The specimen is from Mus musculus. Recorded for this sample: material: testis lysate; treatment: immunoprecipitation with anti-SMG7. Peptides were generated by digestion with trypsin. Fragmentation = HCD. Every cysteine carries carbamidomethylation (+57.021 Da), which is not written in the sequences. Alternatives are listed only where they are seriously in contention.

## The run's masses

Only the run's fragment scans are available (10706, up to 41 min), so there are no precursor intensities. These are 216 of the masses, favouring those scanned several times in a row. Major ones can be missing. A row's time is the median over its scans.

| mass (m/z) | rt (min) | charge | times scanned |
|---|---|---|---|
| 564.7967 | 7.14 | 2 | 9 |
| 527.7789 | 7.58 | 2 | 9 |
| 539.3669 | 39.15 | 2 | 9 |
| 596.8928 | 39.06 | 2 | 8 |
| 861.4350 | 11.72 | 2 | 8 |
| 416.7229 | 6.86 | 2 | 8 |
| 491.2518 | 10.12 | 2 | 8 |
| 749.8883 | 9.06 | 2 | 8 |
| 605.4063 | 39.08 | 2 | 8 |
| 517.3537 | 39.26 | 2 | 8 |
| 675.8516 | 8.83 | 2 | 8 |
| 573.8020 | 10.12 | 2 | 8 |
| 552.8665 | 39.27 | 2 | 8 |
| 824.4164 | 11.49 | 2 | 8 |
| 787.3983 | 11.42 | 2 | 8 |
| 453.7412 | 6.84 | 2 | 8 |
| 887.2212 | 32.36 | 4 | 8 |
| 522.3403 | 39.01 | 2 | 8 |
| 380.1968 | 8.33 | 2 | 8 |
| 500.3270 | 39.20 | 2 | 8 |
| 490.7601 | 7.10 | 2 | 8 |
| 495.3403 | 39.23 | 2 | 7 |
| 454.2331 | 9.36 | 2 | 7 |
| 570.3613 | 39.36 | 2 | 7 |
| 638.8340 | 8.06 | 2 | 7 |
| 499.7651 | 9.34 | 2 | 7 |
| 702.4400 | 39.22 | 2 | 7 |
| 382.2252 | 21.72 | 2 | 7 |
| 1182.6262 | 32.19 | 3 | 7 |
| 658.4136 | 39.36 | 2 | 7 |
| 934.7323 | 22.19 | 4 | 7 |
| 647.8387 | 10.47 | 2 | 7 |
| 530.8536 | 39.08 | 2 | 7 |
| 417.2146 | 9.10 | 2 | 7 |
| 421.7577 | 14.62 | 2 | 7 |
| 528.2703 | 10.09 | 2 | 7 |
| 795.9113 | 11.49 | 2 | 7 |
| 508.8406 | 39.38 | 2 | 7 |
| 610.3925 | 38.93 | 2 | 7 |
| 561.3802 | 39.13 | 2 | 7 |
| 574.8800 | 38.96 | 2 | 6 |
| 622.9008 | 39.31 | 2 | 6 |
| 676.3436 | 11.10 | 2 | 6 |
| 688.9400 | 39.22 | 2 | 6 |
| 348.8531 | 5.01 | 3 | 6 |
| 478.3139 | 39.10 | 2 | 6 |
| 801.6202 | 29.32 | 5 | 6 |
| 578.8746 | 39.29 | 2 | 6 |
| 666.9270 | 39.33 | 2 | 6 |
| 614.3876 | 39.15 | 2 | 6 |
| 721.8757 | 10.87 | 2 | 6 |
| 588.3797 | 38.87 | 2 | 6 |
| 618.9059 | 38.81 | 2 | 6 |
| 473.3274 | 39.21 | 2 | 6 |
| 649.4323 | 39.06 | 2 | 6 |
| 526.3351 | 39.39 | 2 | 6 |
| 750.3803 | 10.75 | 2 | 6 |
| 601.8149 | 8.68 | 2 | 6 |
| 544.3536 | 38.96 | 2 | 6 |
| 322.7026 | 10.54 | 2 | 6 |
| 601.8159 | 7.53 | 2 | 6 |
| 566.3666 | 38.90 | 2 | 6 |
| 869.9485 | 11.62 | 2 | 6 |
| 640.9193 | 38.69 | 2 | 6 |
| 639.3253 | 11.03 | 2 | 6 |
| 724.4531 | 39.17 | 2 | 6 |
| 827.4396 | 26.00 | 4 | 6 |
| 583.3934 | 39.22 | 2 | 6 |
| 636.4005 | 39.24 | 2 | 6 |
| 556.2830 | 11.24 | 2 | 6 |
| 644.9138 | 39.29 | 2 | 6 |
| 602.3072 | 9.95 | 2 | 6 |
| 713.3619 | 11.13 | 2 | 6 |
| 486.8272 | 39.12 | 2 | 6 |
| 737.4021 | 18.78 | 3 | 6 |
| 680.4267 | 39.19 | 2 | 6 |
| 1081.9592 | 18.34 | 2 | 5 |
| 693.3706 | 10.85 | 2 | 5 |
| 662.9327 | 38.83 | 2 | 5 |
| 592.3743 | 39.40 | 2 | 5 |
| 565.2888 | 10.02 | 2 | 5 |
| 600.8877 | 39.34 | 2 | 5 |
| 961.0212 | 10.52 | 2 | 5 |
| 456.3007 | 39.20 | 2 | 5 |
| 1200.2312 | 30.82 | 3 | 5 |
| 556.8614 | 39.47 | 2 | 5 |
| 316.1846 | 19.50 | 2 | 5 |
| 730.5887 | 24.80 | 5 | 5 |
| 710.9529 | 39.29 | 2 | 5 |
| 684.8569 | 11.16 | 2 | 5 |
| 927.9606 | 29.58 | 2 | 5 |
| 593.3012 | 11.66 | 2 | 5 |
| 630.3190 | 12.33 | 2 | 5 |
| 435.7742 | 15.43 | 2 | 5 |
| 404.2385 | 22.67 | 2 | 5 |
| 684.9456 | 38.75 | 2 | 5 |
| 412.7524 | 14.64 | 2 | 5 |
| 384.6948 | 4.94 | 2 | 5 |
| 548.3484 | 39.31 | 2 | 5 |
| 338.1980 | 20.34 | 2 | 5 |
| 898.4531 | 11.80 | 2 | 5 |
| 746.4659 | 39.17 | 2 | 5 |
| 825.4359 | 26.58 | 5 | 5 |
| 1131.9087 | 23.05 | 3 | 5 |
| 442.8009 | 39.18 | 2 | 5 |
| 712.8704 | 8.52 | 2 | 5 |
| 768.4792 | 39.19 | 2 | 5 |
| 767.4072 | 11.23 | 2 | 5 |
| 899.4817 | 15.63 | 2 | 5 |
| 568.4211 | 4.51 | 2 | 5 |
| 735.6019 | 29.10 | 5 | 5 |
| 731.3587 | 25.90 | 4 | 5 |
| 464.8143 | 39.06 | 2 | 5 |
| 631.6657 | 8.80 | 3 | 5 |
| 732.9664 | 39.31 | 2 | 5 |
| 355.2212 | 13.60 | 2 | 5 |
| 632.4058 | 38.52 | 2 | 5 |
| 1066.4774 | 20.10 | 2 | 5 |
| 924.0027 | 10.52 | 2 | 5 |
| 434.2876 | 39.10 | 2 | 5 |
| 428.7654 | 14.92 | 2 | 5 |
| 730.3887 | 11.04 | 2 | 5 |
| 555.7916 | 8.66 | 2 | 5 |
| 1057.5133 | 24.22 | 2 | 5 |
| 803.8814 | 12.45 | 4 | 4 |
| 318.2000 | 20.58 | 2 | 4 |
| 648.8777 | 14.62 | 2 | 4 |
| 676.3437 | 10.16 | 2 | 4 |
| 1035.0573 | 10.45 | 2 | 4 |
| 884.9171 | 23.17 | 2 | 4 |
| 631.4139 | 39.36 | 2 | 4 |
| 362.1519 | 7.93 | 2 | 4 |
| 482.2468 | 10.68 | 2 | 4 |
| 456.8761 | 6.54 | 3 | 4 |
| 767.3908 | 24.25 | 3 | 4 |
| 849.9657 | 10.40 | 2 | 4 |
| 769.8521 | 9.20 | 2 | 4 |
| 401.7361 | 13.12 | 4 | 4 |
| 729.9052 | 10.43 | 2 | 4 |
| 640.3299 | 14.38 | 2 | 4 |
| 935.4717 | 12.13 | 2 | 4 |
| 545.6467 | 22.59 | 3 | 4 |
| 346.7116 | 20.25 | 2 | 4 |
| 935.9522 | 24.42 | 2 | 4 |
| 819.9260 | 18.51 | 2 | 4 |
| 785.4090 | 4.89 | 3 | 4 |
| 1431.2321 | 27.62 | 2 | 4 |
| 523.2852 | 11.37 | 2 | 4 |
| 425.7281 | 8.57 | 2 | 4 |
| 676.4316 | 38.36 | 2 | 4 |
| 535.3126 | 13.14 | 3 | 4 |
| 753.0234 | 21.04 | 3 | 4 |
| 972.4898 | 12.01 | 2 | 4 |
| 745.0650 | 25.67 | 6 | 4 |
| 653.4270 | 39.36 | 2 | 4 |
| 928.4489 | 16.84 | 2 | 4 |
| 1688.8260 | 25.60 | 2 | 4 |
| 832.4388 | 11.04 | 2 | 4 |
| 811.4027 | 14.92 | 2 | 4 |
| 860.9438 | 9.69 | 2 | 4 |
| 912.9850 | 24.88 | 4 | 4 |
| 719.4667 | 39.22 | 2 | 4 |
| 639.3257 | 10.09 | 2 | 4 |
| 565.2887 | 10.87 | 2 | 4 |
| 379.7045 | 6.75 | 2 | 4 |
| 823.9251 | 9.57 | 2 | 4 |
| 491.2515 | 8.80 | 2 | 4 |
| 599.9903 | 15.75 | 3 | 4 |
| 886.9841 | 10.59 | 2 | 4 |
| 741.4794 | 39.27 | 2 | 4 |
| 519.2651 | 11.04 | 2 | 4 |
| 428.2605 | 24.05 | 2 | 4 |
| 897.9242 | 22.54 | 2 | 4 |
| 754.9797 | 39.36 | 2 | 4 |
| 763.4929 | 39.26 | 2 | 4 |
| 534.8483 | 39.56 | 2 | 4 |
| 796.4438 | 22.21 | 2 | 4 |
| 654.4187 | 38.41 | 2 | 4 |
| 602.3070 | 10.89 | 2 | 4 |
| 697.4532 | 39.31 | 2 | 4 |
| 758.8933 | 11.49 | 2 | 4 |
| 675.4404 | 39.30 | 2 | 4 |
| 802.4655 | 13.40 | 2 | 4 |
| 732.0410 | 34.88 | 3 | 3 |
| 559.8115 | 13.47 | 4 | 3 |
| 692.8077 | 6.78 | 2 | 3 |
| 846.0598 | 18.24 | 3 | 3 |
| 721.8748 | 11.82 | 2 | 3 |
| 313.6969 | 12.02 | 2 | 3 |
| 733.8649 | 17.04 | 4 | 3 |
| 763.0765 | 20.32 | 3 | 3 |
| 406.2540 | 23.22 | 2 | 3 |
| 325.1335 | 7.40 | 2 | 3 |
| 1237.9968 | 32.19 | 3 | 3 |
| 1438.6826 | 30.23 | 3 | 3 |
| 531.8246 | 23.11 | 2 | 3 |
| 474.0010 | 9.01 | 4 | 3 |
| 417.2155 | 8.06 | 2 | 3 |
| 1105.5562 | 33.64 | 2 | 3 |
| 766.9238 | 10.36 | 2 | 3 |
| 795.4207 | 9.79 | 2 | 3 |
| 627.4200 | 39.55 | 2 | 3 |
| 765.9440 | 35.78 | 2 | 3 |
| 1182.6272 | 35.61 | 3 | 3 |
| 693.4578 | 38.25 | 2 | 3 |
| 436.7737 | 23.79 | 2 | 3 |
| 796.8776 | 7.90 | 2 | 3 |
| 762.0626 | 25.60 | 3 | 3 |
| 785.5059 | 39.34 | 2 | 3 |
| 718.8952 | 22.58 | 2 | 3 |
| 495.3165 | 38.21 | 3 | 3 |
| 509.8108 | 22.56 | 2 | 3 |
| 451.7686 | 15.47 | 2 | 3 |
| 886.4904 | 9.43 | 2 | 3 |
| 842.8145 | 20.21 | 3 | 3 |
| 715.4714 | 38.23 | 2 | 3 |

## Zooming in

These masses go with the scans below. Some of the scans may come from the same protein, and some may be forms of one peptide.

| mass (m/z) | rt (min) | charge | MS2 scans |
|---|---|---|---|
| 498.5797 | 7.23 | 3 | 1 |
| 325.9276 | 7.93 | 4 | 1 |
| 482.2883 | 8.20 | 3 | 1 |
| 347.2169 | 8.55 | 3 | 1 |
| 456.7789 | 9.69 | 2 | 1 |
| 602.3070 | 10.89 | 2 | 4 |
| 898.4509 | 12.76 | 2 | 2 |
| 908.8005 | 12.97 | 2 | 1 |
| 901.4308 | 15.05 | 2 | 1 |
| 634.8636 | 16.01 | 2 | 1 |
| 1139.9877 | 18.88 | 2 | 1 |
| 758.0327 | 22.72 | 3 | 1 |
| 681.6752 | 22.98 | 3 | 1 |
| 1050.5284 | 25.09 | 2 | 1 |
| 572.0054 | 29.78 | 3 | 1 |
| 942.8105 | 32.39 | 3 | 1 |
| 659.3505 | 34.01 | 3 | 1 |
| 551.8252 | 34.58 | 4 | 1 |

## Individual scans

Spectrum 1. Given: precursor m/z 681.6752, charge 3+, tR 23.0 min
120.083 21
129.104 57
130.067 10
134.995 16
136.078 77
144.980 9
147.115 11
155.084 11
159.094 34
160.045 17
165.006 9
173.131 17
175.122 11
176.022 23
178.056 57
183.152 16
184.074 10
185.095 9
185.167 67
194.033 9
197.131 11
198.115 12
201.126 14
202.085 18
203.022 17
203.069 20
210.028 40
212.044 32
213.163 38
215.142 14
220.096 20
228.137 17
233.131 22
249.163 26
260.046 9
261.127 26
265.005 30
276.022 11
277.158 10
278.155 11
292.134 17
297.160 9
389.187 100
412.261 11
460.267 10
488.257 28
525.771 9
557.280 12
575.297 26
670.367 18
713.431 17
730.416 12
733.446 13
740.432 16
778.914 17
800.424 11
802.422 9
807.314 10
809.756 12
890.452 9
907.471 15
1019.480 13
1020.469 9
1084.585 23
Interpreted peaks: -
Top hit: unidentified

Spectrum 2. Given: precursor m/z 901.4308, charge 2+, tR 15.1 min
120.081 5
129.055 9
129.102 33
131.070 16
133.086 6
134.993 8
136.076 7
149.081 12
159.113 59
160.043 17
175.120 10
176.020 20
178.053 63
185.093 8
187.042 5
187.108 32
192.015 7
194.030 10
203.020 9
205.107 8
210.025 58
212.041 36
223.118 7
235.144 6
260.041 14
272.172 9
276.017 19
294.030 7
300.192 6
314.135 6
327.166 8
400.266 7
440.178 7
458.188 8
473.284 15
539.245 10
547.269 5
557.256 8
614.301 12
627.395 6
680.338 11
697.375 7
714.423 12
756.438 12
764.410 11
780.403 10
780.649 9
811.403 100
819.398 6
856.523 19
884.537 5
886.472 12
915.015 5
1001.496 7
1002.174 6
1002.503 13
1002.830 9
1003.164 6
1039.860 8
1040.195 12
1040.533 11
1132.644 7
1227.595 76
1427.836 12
Interpreted peaks: 175.120 [y1]; 473.284 [y4]; 886.472 [y8]; 1001.496 [y9]; 1227.595 [y11]; 614.301 [y11++]; 185.093 [b2-H2O]; 314.135 [b3-H2O]; 458.188 [b5-H2O]; 557.256 [b6-H2O]
Top hit: TTESGVPEDGQLDAQVR
Probability: 0.90
Protein: Dedicator of cytokinesis protein 6 (Dock6, Q8VDR9)

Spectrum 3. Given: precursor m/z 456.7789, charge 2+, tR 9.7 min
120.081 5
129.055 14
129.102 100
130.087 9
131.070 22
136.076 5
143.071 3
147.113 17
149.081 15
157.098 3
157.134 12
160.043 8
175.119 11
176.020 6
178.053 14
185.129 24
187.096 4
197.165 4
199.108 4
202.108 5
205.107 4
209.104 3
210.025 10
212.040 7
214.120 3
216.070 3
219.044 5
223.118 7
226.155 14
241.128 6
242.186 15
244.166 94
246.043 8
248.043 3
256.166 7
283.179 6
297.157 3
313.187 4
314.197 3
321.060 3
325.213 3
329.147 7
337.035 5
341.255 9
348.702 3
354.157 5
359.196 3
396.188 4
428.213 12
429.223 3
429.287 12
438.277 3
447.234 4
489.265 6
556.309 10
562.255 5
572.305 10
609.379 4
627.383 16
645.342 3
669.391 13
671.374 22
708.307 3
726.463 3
Interpreted peaks: 147.113 [y1]; 244.166 [y2]; 359.196 [y3]; 572.305 [y6]; 671.374 [y7]; 242.186 [b2]; 341.255 [b3]; 669.391 [b7]; 129.102 [y1-H2O]; 130.087 [y1-NH3]; 226.155 [y2-H2O]; 214.120 [VGG internal]; 313.187 [VGGV internal]; 329.147 [GGVD internal]
Top hit: LKVGGVDPK
Probability: 0.75
Protein: CCR4-NOT transcription complex subunit 1 (Cnot1, Q6ZQ08), if the peptide is right

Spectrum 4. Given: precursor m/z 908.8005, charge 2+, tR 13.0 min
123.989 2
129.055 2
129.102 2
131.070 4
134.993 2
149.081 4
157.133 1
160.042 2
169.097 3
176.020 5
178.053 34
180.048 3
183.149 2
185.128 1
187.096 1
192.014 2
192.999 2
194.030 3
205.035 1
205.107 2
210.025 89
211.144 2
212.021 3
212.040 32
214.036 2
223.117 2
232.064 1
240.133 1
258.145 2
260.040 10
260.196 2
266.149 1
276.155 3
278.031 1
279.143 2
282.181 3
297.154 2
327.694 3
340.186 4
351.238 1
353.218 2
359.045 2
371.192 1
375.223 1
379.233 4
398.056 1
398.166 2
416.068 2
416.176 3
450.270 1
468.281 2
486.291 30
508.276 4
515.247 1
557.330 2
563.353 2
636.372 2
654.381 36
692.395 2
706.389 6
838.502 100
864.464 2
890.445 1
Interpreted peaks: -
Top hit: unknown

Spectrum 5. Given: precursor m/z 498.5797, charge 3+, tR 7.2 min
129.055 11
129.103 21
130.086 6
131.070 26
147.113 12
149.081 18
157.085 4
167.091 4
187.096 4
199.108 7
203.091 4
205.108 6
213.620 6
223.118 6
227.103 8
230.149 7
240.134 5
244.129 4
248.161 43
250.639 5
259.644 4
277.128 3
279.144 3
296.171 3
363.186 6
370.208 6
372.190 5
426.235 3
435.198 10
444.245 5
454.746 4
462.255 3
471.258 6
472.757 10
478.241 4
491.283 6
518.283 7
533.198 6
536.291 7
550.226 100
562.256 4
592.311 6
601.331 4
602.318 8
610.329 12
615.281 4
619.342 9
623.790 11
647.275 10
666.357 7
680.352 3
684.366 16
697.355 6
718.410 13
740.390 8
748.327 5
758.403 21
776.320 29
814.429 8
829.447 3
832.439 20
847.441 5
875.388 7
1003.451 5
Interpreted peaks: 147.113 [y1]; 248.161 [y2]; 363.186 [y3]; 491.283 [y4]; 619.342 [y5]; 718.410 [y6]; 472.757 [y8++]; 435.198 [b3]; 550.226 [b4]; 647.275 [b5]; 776.320 [b6]; 875.388 [b7]; 1003.451 [b8]; 623.790 [b10++]; 129.103 [y1-H2O]; 130.086 [y1-NH3]; 230.149 [y2-H2O]; 601.331 [y5-H2O]; 602.318 [y5-NH3]; 829.447 [y7-H2O]; 533.198 [b4-NH3]; 615.281 [b10-NH3++]; 748.327 [a6]; 199.108 [PE-CO internal]; 227.103 [PE internal]; 244.129 [KD internal]; 372.190 [QKD internal]; 471.258 [VQKD internal]; 697.355 [PEVQKD internal]
Top hit: RYDDPEVQKDTK
Probability: 0.99
Protein: Stress-70 protein, mitochondrial (Hspa9, P38647)

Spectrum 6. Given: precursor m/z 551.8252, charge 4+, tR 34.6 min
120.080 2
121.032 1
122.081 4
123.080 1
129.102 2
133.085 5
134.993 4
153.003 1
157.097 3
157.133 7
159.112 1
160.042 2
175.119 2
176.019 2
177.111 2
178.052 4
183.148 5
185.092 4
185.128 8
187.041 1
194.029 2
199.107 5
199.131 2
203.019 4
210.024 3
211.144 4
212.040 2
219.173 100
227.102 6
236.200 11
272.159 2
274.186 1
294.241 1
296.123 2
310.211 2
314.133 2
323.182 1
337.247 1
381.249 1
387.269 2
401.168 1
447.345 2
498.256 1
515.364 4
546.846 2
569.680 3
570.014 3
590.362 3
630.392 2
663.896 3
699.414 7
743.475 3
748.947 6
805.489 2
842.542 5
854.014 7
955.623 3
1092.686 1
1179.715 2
Interpreted peaks: 175.119 [y1]; 274.186 [y2]; 387.269 [y3]; 515.364 [y4]; 630.392 [y5]; 743.475 [y6]; 842.542 [y7]; 955.623 [y8]; 1092.686 [y9]; 546.846 [y9++]; 1179.715 [y10]; 590.362 [y10++]; 663.896 [y11++]; 699.414 [y12++]; 748.947 [y13++]; 805.489 [y14++]; 854.014 [y15++]; 569.680 [y15+++]; 185.128 [b2]; 272.159 [b3]; 498.256 [b5]; 157.133 [a2]; 296.123 [SPE-H2O internal]; 310.211 [PLV internal]; 314.133 [SPE internal]; 381.249 [PLVA internal]; 120.080 [immonium F]; 570.014 [y15+++ isotope]
Top hit: LASPEPLVAFSHLVLDKLVR
Probability: 0.99
Protein: Dedicator of cytokinesis protein 6 (Dock6, Q8VDR9)

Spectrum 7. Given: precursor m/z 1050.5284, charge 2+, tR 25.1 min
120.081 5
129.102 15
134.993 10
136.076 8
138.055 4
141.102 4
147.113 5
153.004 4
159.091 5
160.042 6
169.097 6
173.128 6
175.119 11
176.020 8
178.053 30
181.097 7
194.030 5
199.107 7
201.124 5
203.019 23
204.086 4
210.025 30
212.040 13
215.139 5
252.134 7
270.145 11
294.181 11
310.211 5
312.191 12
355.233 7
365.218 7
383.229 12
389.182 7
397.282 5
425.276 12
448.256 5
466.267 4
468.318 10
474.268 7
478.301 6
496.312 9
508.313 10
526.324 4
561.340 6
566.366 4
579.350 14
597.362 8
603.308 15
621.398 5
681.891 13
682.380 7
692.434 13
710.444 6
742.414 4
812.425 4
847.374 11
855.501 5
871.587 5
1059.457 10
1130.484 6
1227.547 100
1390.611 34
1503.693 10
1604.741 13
Interpreted peaks: 175.119 [y1]; 474.268 [y4]; 603.308 [y5]; 847.374 [y7]; 1059.457 [y9]; 1130.484 [y10]; 1227.547 [y11]; 1390.611 [y12]; 1503.693 [y13]; 1604.741 [y14]; 169.097 [b2]; 270.145 [b3]; 383.229 [b4]; 496.312 [b5]; 597.362 [b6]; 710.444 [b7]; 252.134 [b3-H2O]; 365.218 [b4-H2O]; 478.301 [b5-H2O]; 579.350 [b6-H2O]; 692.434 [b7-H2O]; 855.501 [b8-H2O]; 141.102 [a2]; 355.233 [a4]; 468.318 [a5]; 181.097 [PT-H2O internal]; 199.107 [PT internal]; 215.139 [TL internal]; 294.181 [PTL-H2O internal]; 312.191 [PTL internal]; 425.276 [PTLL internal]; 526.324 [PTLLT internal]; 136.076 [immonium Y]
Top hit: APTLLTLYPAPDEDEAVER
Probability: 0.99
Protein: Dedicator of cytokinesis protein 6 (Dock6, Q8VDR9)

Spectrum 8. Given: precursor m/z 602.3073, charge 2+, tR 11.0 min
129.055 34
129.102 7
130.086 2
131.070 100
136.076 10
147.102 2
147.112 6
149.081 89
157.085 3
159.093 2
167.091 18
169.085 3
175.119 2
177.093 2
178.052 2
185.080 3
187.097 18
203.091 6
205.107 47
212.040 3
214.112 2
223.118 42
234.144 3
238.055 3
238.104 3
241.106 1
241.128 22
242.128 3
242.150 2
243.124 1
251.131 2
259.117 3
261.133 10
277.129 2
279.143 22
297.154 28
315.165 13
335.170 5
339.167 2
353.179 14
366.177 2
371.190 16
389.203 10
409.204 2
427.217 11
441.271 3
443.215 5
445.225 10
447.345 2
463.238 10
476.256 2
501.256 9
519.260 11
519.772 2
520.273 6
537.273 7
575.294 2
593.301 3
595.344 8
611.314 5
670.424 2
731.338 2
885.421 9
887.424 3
Interpreted peaks: -
Top hit: unassigned

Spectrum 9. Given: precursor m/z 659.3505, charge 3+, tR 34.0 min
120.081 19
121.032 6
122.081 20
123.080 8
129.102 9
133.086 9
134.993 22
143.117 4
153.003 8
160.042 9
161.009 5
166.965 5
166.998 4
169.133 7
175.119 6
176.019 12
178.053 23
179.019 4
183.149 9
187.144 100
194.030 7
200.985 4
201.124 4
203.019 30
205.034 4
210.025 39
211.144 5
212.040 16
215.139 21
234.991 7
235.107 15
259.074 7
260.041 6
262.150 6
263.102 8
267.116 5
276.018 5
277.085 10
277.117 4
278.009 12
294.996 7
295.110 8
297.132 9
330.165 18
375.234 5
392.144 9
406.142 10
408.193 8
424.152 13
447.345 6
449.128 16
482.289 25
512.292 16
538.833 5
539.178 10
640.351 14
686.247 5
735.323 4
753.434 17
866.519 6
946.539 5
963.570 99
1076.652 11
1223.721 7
Interpreted peaks: 175.119 [y1]; 262.150 [y2]; 375.234 [y3]; 512.292 [y4]; 640.351 [y5]; 753.434 [y6]; 866.519 [y7]; 963.570 [y8]; 482.289 [y8++]; 1076.652 [y9]; 538.833 [y9++]; 1223.721 [y10]; 215.139 [b2]; 330.165 [b3]; 946.539 [y8-NH3]; 187.144 [a2]; 183.149 [LP-CO internal]; 201.124 [IS internal]; 211.144 [LP internal]; 235.107 [DF-CO internal]; 259.074 [EM[+15.9949]-H2O internal]; 263.102 [DF internal]; 267.116 [M[+15.9949]F-CO internal]; 277.085 [EM[+15.9949] internal]; 277.117 [FE internal]; 295.110 [M[+15.9949]F internal]; 392.144 [DFE internal]; 406.142 [FEM[+15.9949]-H2O internal]; 408.193 [M[+15.9949]FL internal]; 424.152 [FEM[+15.9949] internal]; 539.178 [DFEM[+15.9949] internal]; 120.081 [immonium F]
Top hit: TLDFEM[+15.9949]FLPILQHISR
Probability: 0.99
Protein: Myosin light chain 4 (Myl4, P09541)

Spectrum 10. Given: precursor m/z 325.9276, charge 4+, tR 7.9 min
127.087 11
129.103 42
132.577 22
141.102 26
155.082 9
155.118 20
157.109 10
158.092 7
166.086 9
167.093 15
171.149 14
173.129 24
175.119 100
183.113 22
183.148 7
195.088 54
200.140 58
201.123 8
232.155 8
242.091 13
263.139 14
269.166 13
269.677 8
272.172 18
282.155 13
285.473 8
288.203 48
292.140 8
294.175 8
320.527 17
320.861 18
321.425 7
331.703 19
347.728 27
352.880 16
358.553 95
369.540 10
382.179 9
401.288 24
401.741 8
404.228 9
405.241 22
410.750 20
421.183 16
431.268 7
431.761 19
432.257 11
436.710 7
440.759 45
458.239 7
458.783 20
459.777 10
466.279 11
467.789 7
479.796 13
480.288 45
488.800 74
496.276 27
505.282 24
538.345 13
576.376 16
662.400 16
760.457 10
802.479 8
Interpreted peaks: 175.119 [y1]; 288.203 [y2]; 401.288 [y3]; 538.345 [y4]; 269.677 [y4++]; 347.728 [y5++]; 232.155 [y5+++]; 405.241 [y6++]; 440.759 [y7++]; 294.175 [y7+++]; 505.282 [y8++]; 369.540 [y9+++]; 195.088 [b2]; 292.140 [b3]; 421.183 [b4]; 382.179 [b7++]; 157.109 [y1-H2O]; 158.092 [y1-NH3]; 496.276 [y8-H2O++]; 167.093 [a2]; 321.425 [p-H2O++++]
Top hit: HGPEADRHLLR
Probability: 0.99
Protein: CCR4-NOT transcription complex subunit 1 (Cnot1, Q6ZQ08)

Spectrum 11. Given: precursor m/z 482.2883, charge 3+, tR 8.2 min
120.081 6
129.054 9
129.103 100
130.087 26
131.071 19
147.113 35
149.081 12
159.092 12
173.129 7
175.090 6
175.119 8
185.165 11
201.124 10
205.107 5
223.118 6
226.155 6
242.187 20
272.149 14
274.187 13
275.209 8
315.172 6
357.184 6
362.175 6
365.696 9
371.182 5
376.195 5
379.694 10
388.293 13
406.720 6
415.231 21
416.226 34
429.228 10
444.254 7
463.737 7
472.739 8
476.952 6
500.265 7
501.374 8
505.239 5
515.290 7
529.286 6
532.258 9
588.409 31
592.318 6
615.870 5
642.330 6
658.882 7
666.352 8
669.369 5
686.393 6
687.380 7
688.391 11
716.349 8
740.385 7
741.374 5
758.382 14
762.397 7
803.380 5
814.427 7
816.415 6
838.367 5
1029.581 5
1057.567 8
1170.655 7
Interpreted peaks: 147.113 [y1]; 388.293 [y3]; 501.374 [y4]; 588.409 [y5]; 1057.567 [b10]; 129.103 [y1-H2O]; 130.087 [y1-NH3]; 242.187 [y2-H2O]
Top hit: TQSLELANSLKIK
Probability: 0.90
Protein: SH2 domain-containing protein 4A (Sh2d4a, Q9D7V1)

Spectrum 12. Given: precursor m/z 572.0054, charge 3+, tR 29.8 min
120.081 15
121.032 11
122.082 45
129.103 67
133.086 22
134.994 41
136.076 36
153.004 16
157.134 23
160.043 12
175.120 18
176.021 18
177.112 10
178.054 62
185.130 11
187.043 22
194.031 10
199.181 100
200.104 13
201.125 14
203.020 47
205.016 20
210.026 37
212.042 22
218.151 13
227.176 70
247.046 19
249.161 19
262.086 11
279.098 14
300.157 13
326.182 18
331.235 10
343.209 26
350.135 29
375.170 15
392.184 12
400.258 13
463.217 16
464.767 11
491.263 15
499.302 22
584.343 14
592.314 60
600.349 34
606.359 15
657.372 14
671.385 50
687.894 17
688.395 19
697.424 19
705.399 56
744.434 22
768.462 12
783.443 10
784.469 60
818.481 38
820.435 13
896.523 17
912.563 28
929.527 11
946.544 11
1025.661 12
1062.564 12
Interpreted peaks: 218.151 [y2]; 331.235 [y3]; 491.263 [y4]; 592.314 [y5]; 705.399 [y6]; 818.481 [y7]; 946.544 [y8]; 201.125 [b2]; 400.258 [b4]; 249.161 [b5++]; 584.343 [b6]; 697.424 [b7]; 768.462 [b8]; 896.523 [b9]; 129.103 [y1-H2O]; 929.527 [y8-NH3]; 464.767 [y8-H2O++]; 600.349 [y11-H2O++]; 375.170 [ITC internal]
Top hit: LSKAPSLAQLITCLAK
Probability: 0.99
Protein: IQ domain-containing protein N (Iqcn, A0A1D5RMD1)

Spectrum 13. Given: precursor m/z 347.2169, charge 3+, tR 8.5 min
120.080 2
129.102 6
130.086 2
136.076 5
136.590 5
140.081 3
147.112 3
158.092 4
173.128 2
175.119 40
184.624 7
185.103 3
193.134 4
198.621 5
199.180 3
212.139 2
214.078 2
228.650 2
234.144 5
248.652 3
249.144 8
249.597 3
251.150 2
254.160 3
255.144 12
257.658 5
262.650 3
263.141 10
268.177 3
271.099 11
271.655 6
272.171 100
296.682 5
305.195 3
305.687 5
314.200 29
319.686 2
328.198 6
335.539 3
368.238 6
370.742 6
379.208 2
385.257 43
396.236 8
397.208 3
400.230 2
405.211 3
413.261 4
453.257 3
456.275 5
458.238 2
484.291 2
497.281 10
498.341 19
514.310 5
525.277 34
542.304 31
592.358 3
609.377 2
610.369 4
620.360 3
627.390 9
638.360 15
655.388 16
Interpreted peaks: 175.119 [y1]; 272.171 [y2]; 136.590 [y2++]; 385.257 [y3]; 193.134 [y3++]; 498.341 [y4]; 456.275 [y8++]; 413.261 [b4]; 542.304 [b5]; 271.655 [b5++]; 655.388 [b6]; 328.198 [b6++]; 158.092 [y1-NH3]; 254.160 [y2-H2O]; 255.144 [y2-NH3]; 609.377 [y5-H2O]; 268.177 [b2-NH3]; 396.236 [b4-NH3]; 198.621 [b4-NH3++]; 525.277 [b5-NH3]; 262.650 [b5-H2O++]; 263.141 [b5-NH3++]; 638.360 [b6-NH3]; 319.686 [b6-NH3++]; 514.310 [a5]; 627.390 [a6]
Top hit: KRGAEILPR
Probability: 0.99
Protein: Unconventional myosin-VI (Myo6, Q64331)

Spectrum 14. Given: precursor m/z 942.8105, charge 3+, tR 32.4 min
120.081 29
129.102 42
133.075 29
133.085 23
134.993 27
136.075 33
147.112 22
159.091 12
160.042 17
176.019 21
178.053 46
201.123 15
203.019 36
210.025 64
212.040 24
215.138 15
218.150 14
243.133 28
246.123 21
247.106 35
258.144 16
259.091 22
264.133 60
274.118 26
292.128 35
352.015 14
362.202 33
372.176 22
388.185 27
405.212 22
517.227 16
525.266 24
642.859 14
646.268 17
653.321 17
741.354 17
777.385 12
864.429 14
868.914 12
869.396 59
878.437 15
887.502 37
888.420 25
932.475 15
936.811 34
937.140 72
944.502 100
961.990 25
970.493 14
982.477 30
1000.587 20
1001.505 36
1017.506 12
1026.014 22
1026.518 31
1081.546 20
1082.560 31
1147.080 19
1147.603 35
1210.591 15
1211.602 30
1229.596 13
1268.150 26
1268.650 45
Interpreted peaks: 147.112 [y1]; 362.202 [y3]; 525.266 [y4]; 653.321 [y5]; 869.396 [y7]; 982.477 [y8]; 1081.546 [y9]; 1210.591 [y10]; 961.990 [y16++]; 1026.014 [y17++]; 1082.560 [y18++]; 1147.080 [y19++]; 1211.602 [y20++]; 1268.150 [y21++]; 292.128 [b2]; 405.212 [b3]; 129.102 [y1-H2O]; 258.144 [y2-NH3]; 1017.506 [y17-NH3++]; 274.118 [b2-H2O]; 388.185 [b3-NH3]; 517.227 [b4-NH3]; 646.268 [b5-NH3]; 864.429 [b14-H2O++]; 264.133 [a2]; 936.811 [p-H2O+++]; 201.123 [LS internal]; 215.138 [LE-CO internal]; 243.133 [LE internal]; 259.091 [EE internal]; 372.176 [LEE internal]; 136.075 [immonium Y]; 937.140 [p-H2O+++ isotope]; 1026.518 [y17++ isotope]; 1268.650 [y21++ isotope]
Top hit: QYLEELQSVQRELEVLSEQYSQK
Probability: 0.99
Protein: Myosin phosphatase Rho-interacting protein (Mprip, P97434)

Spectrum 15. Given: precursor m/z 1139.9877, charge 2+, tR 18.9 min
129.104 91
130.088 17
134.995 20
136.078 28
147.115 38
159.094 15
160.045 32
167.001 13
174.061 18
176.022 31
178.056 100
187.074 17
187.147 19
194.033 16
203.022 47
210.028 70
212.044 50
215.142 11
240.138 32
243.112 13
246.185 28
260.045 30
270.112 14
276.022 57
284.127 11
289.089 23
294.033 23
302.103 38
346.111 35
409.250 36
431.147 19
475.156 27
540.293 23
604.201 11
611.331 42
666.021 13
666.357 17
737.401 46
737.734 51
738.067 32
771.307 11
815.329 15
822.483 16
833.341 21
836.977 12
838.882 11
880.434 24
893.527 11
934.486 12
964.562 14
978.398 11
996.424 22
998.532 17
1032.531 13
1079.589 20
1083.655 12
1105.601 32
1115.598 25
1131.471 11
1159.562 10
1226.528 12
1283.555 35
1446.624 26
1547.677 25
Interpreted peaks: 147.115 [y1]; 246.185 [y2]; 409.250 [y3]; 540.293 [y4]; 611.331 [y5]; 880.434 [y8]; 1226.528 [y11]; 1283.555 [y12]; 1446.624 [y13]; 1547.677 [y14]; 174.061 [b1]; 289.089 [b2]; 346.111 [b3]; 475.156 [b4]; 604.201 [b5]; 833.341 [b7]; 129.104 [y1-H2O]; 130.088 [y1-NH3]; 815.329 [b7-H2O]; 978.398 [b8-H2O]; 1131.471 [p-NH3++]; 270.112 [GPD internal]; 284.127 [EGP internal]; 302.103 [DGE internal]; 431.147 [DGEE internal]; 136.078 [immonium Y]
Top hit: [+42.0106]-MDGEEKTYGGCEGPDAMYVK
Probability: 0.90
Protein: Elongin-C (Eloc, P83940)

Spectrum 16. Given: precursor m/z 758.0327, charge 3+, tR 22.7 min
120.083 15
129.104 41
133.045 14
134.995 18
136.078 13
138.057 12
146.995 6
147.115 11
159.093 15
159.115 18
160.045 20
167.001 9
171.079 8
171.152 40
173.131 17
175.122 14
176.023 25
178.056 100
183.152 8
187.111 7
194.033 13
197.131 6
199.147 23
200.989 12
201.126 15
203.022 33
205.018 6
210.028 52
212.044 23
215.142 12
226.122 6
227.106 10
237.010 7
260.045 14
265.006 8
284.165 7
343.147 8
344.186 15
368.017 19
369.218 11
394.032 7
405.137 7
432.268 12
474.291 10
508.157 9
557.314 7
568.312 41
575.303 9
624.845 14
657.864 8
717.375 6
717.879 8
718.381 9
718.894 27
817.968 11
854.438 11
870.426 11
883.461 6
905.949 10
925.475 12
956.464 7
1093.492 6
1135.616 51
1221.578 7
Interpreted peaks: 147.115 [y1]; 432.268 [y3]; 1093.492 [y8]; 1221.578 [y9]; 870.426 [y14++]; 905.949 [y15++]; 956.464 [y16++]; 201.126 [b2]; 129.104 [y1-H2O]; 343.147 [b3-H2O]; 173.131 [a2]; 120.083 [immonium F]; 133.045 [immonium C(cam)]; 136.078 [immonium Y]; 159.093 [immonium W]
Top hit: LSCTASGFNIKDDYMHWVK
Probability: 0.90
Protein: a variant or close relative of Igh protein (Igh, Q505N9)

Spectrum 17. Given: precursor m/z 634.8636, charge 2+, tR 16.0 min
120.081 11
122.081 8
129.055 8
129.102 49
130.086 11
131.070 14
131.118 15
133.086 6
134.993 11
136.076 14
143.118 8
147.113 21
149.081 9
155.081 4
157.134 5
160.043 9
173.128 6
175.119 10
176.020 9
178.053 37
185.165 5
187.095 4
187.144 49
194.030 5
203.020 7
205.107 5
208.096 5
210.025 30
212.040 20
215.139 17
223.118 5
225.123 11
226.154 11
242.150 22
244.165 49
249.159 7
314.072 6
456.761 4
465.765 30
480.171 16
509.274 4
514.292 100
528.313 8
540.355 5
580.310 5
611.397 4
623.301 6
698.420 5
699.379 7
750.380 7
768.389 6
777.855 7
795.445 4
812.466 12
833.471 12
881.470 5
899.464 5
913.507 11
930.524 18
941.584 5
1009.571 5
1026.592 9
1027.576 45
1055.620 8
Interpreted peaks: 147.113 [y1]; 833.471 [y9]; 930.524 [y10]; 465.765 [y10++]; 1027.576 [y11]; 514.292 [y11++]; 242.150 [b2]; 580.310 [b6]; 129.102 [y1-H2O]; 130.086 [y1-NH3]; 456.761 [y10-H2O++]; 1009.571 [y11-H2O]; 225.123 [b2-NH3]; 509.274 [PPGSAV internal]
Top hit: IQPPGSAVASTIK
Probability: 0.90
Protein: IQ domain-containing protein N (Iqcn, A0A1D5RMD1)

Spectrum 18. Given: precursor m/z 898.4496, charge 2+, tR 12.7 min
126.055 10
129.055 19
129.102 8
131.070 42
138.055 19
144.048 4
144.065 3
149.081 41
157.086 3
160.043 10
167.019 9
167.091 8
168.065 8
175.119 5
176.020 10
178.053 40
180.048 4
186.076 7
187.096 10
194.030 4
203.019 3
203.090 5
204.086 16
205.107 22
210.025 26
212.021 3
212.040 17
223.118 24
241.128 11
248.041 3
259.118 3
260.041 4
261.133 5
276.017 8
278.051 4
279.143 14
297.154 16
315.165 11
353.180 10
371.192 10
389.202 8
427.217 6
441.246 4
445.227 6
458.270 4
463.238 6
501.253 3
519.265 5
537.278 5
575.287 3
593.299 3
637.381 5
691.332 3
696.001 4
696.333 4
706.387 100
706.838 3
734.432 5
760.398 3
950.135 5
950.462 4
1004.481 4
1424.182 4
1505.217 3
Interpreted peaks: -
Top hit: not identified

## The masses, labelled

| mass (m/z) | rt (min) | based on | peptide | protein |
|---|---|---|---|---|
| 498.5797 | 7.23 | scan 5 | RYDDPEVQKDTK | Hspa9 |
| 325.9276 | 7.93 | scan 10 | HGPEADRHLLR | Cnot1 |
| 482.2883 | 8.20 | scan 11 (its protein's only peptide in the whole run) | TQSLELANSLKIK | Sh2d4a (rests on one peptide) |
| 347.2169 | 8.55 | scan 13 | KRGAEILPR | Myo6 |
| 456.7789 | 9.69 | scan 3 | LKVGGVDPK (uncertain) | Cnot1, if the peptide is right |
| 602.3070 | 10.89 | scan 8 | unassigned | - |
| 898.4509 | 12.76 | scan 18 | unassigned | - |
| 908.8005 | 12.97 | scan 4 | unassigned | - |
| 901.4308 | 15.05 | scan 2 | TTESGVPEDGQLDAQVR | Dock6 |
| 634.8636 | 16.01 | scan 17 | IQPPGSAVASTIK | Iqcn |
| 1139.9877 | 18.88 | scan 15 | [+42.0106]-MDGEEKTYGGCEGPDAMYVK | Eloc |
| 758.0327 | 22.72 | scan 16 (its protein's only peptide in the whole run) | LSCTASGFNIKDDYMHWVK | a variant or close relative of Igh (rests on one peptide) |
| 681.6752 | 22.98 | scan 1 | unassigned | - |
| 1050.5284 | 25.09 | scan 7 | APTLLTLYPAPDEDEAVER | Dock6 |
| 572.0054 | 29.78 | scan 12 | LSKAPSLAQLITCLAK | Iqcn |
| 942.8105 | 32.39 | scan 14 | QYLEELQSVQRELEVLSEQYSQK | Mprip |
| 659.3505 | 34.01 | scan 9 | TLDFEM[+15.9949]FLPILQHISR | Myl4 |
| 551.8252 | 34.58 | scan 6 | LASPEPLVAFSHLVLDKLVR | Dock6 |

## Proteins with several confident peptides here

- Scans 2, 6 and 7: 3 peptides of Dedicator of cytokinesis protein 6 (Dock6, Q8VDR9). These scans cover residues 94-110, 228-246 and 764-783 of its 2080 residues.
- Scans 12 and 17: 2 peptides of IQ domain-containing protein N (Iqcn, A0A1D5RMD1). These scans cover residues 369-381 and 782-797 of its 1437 residues.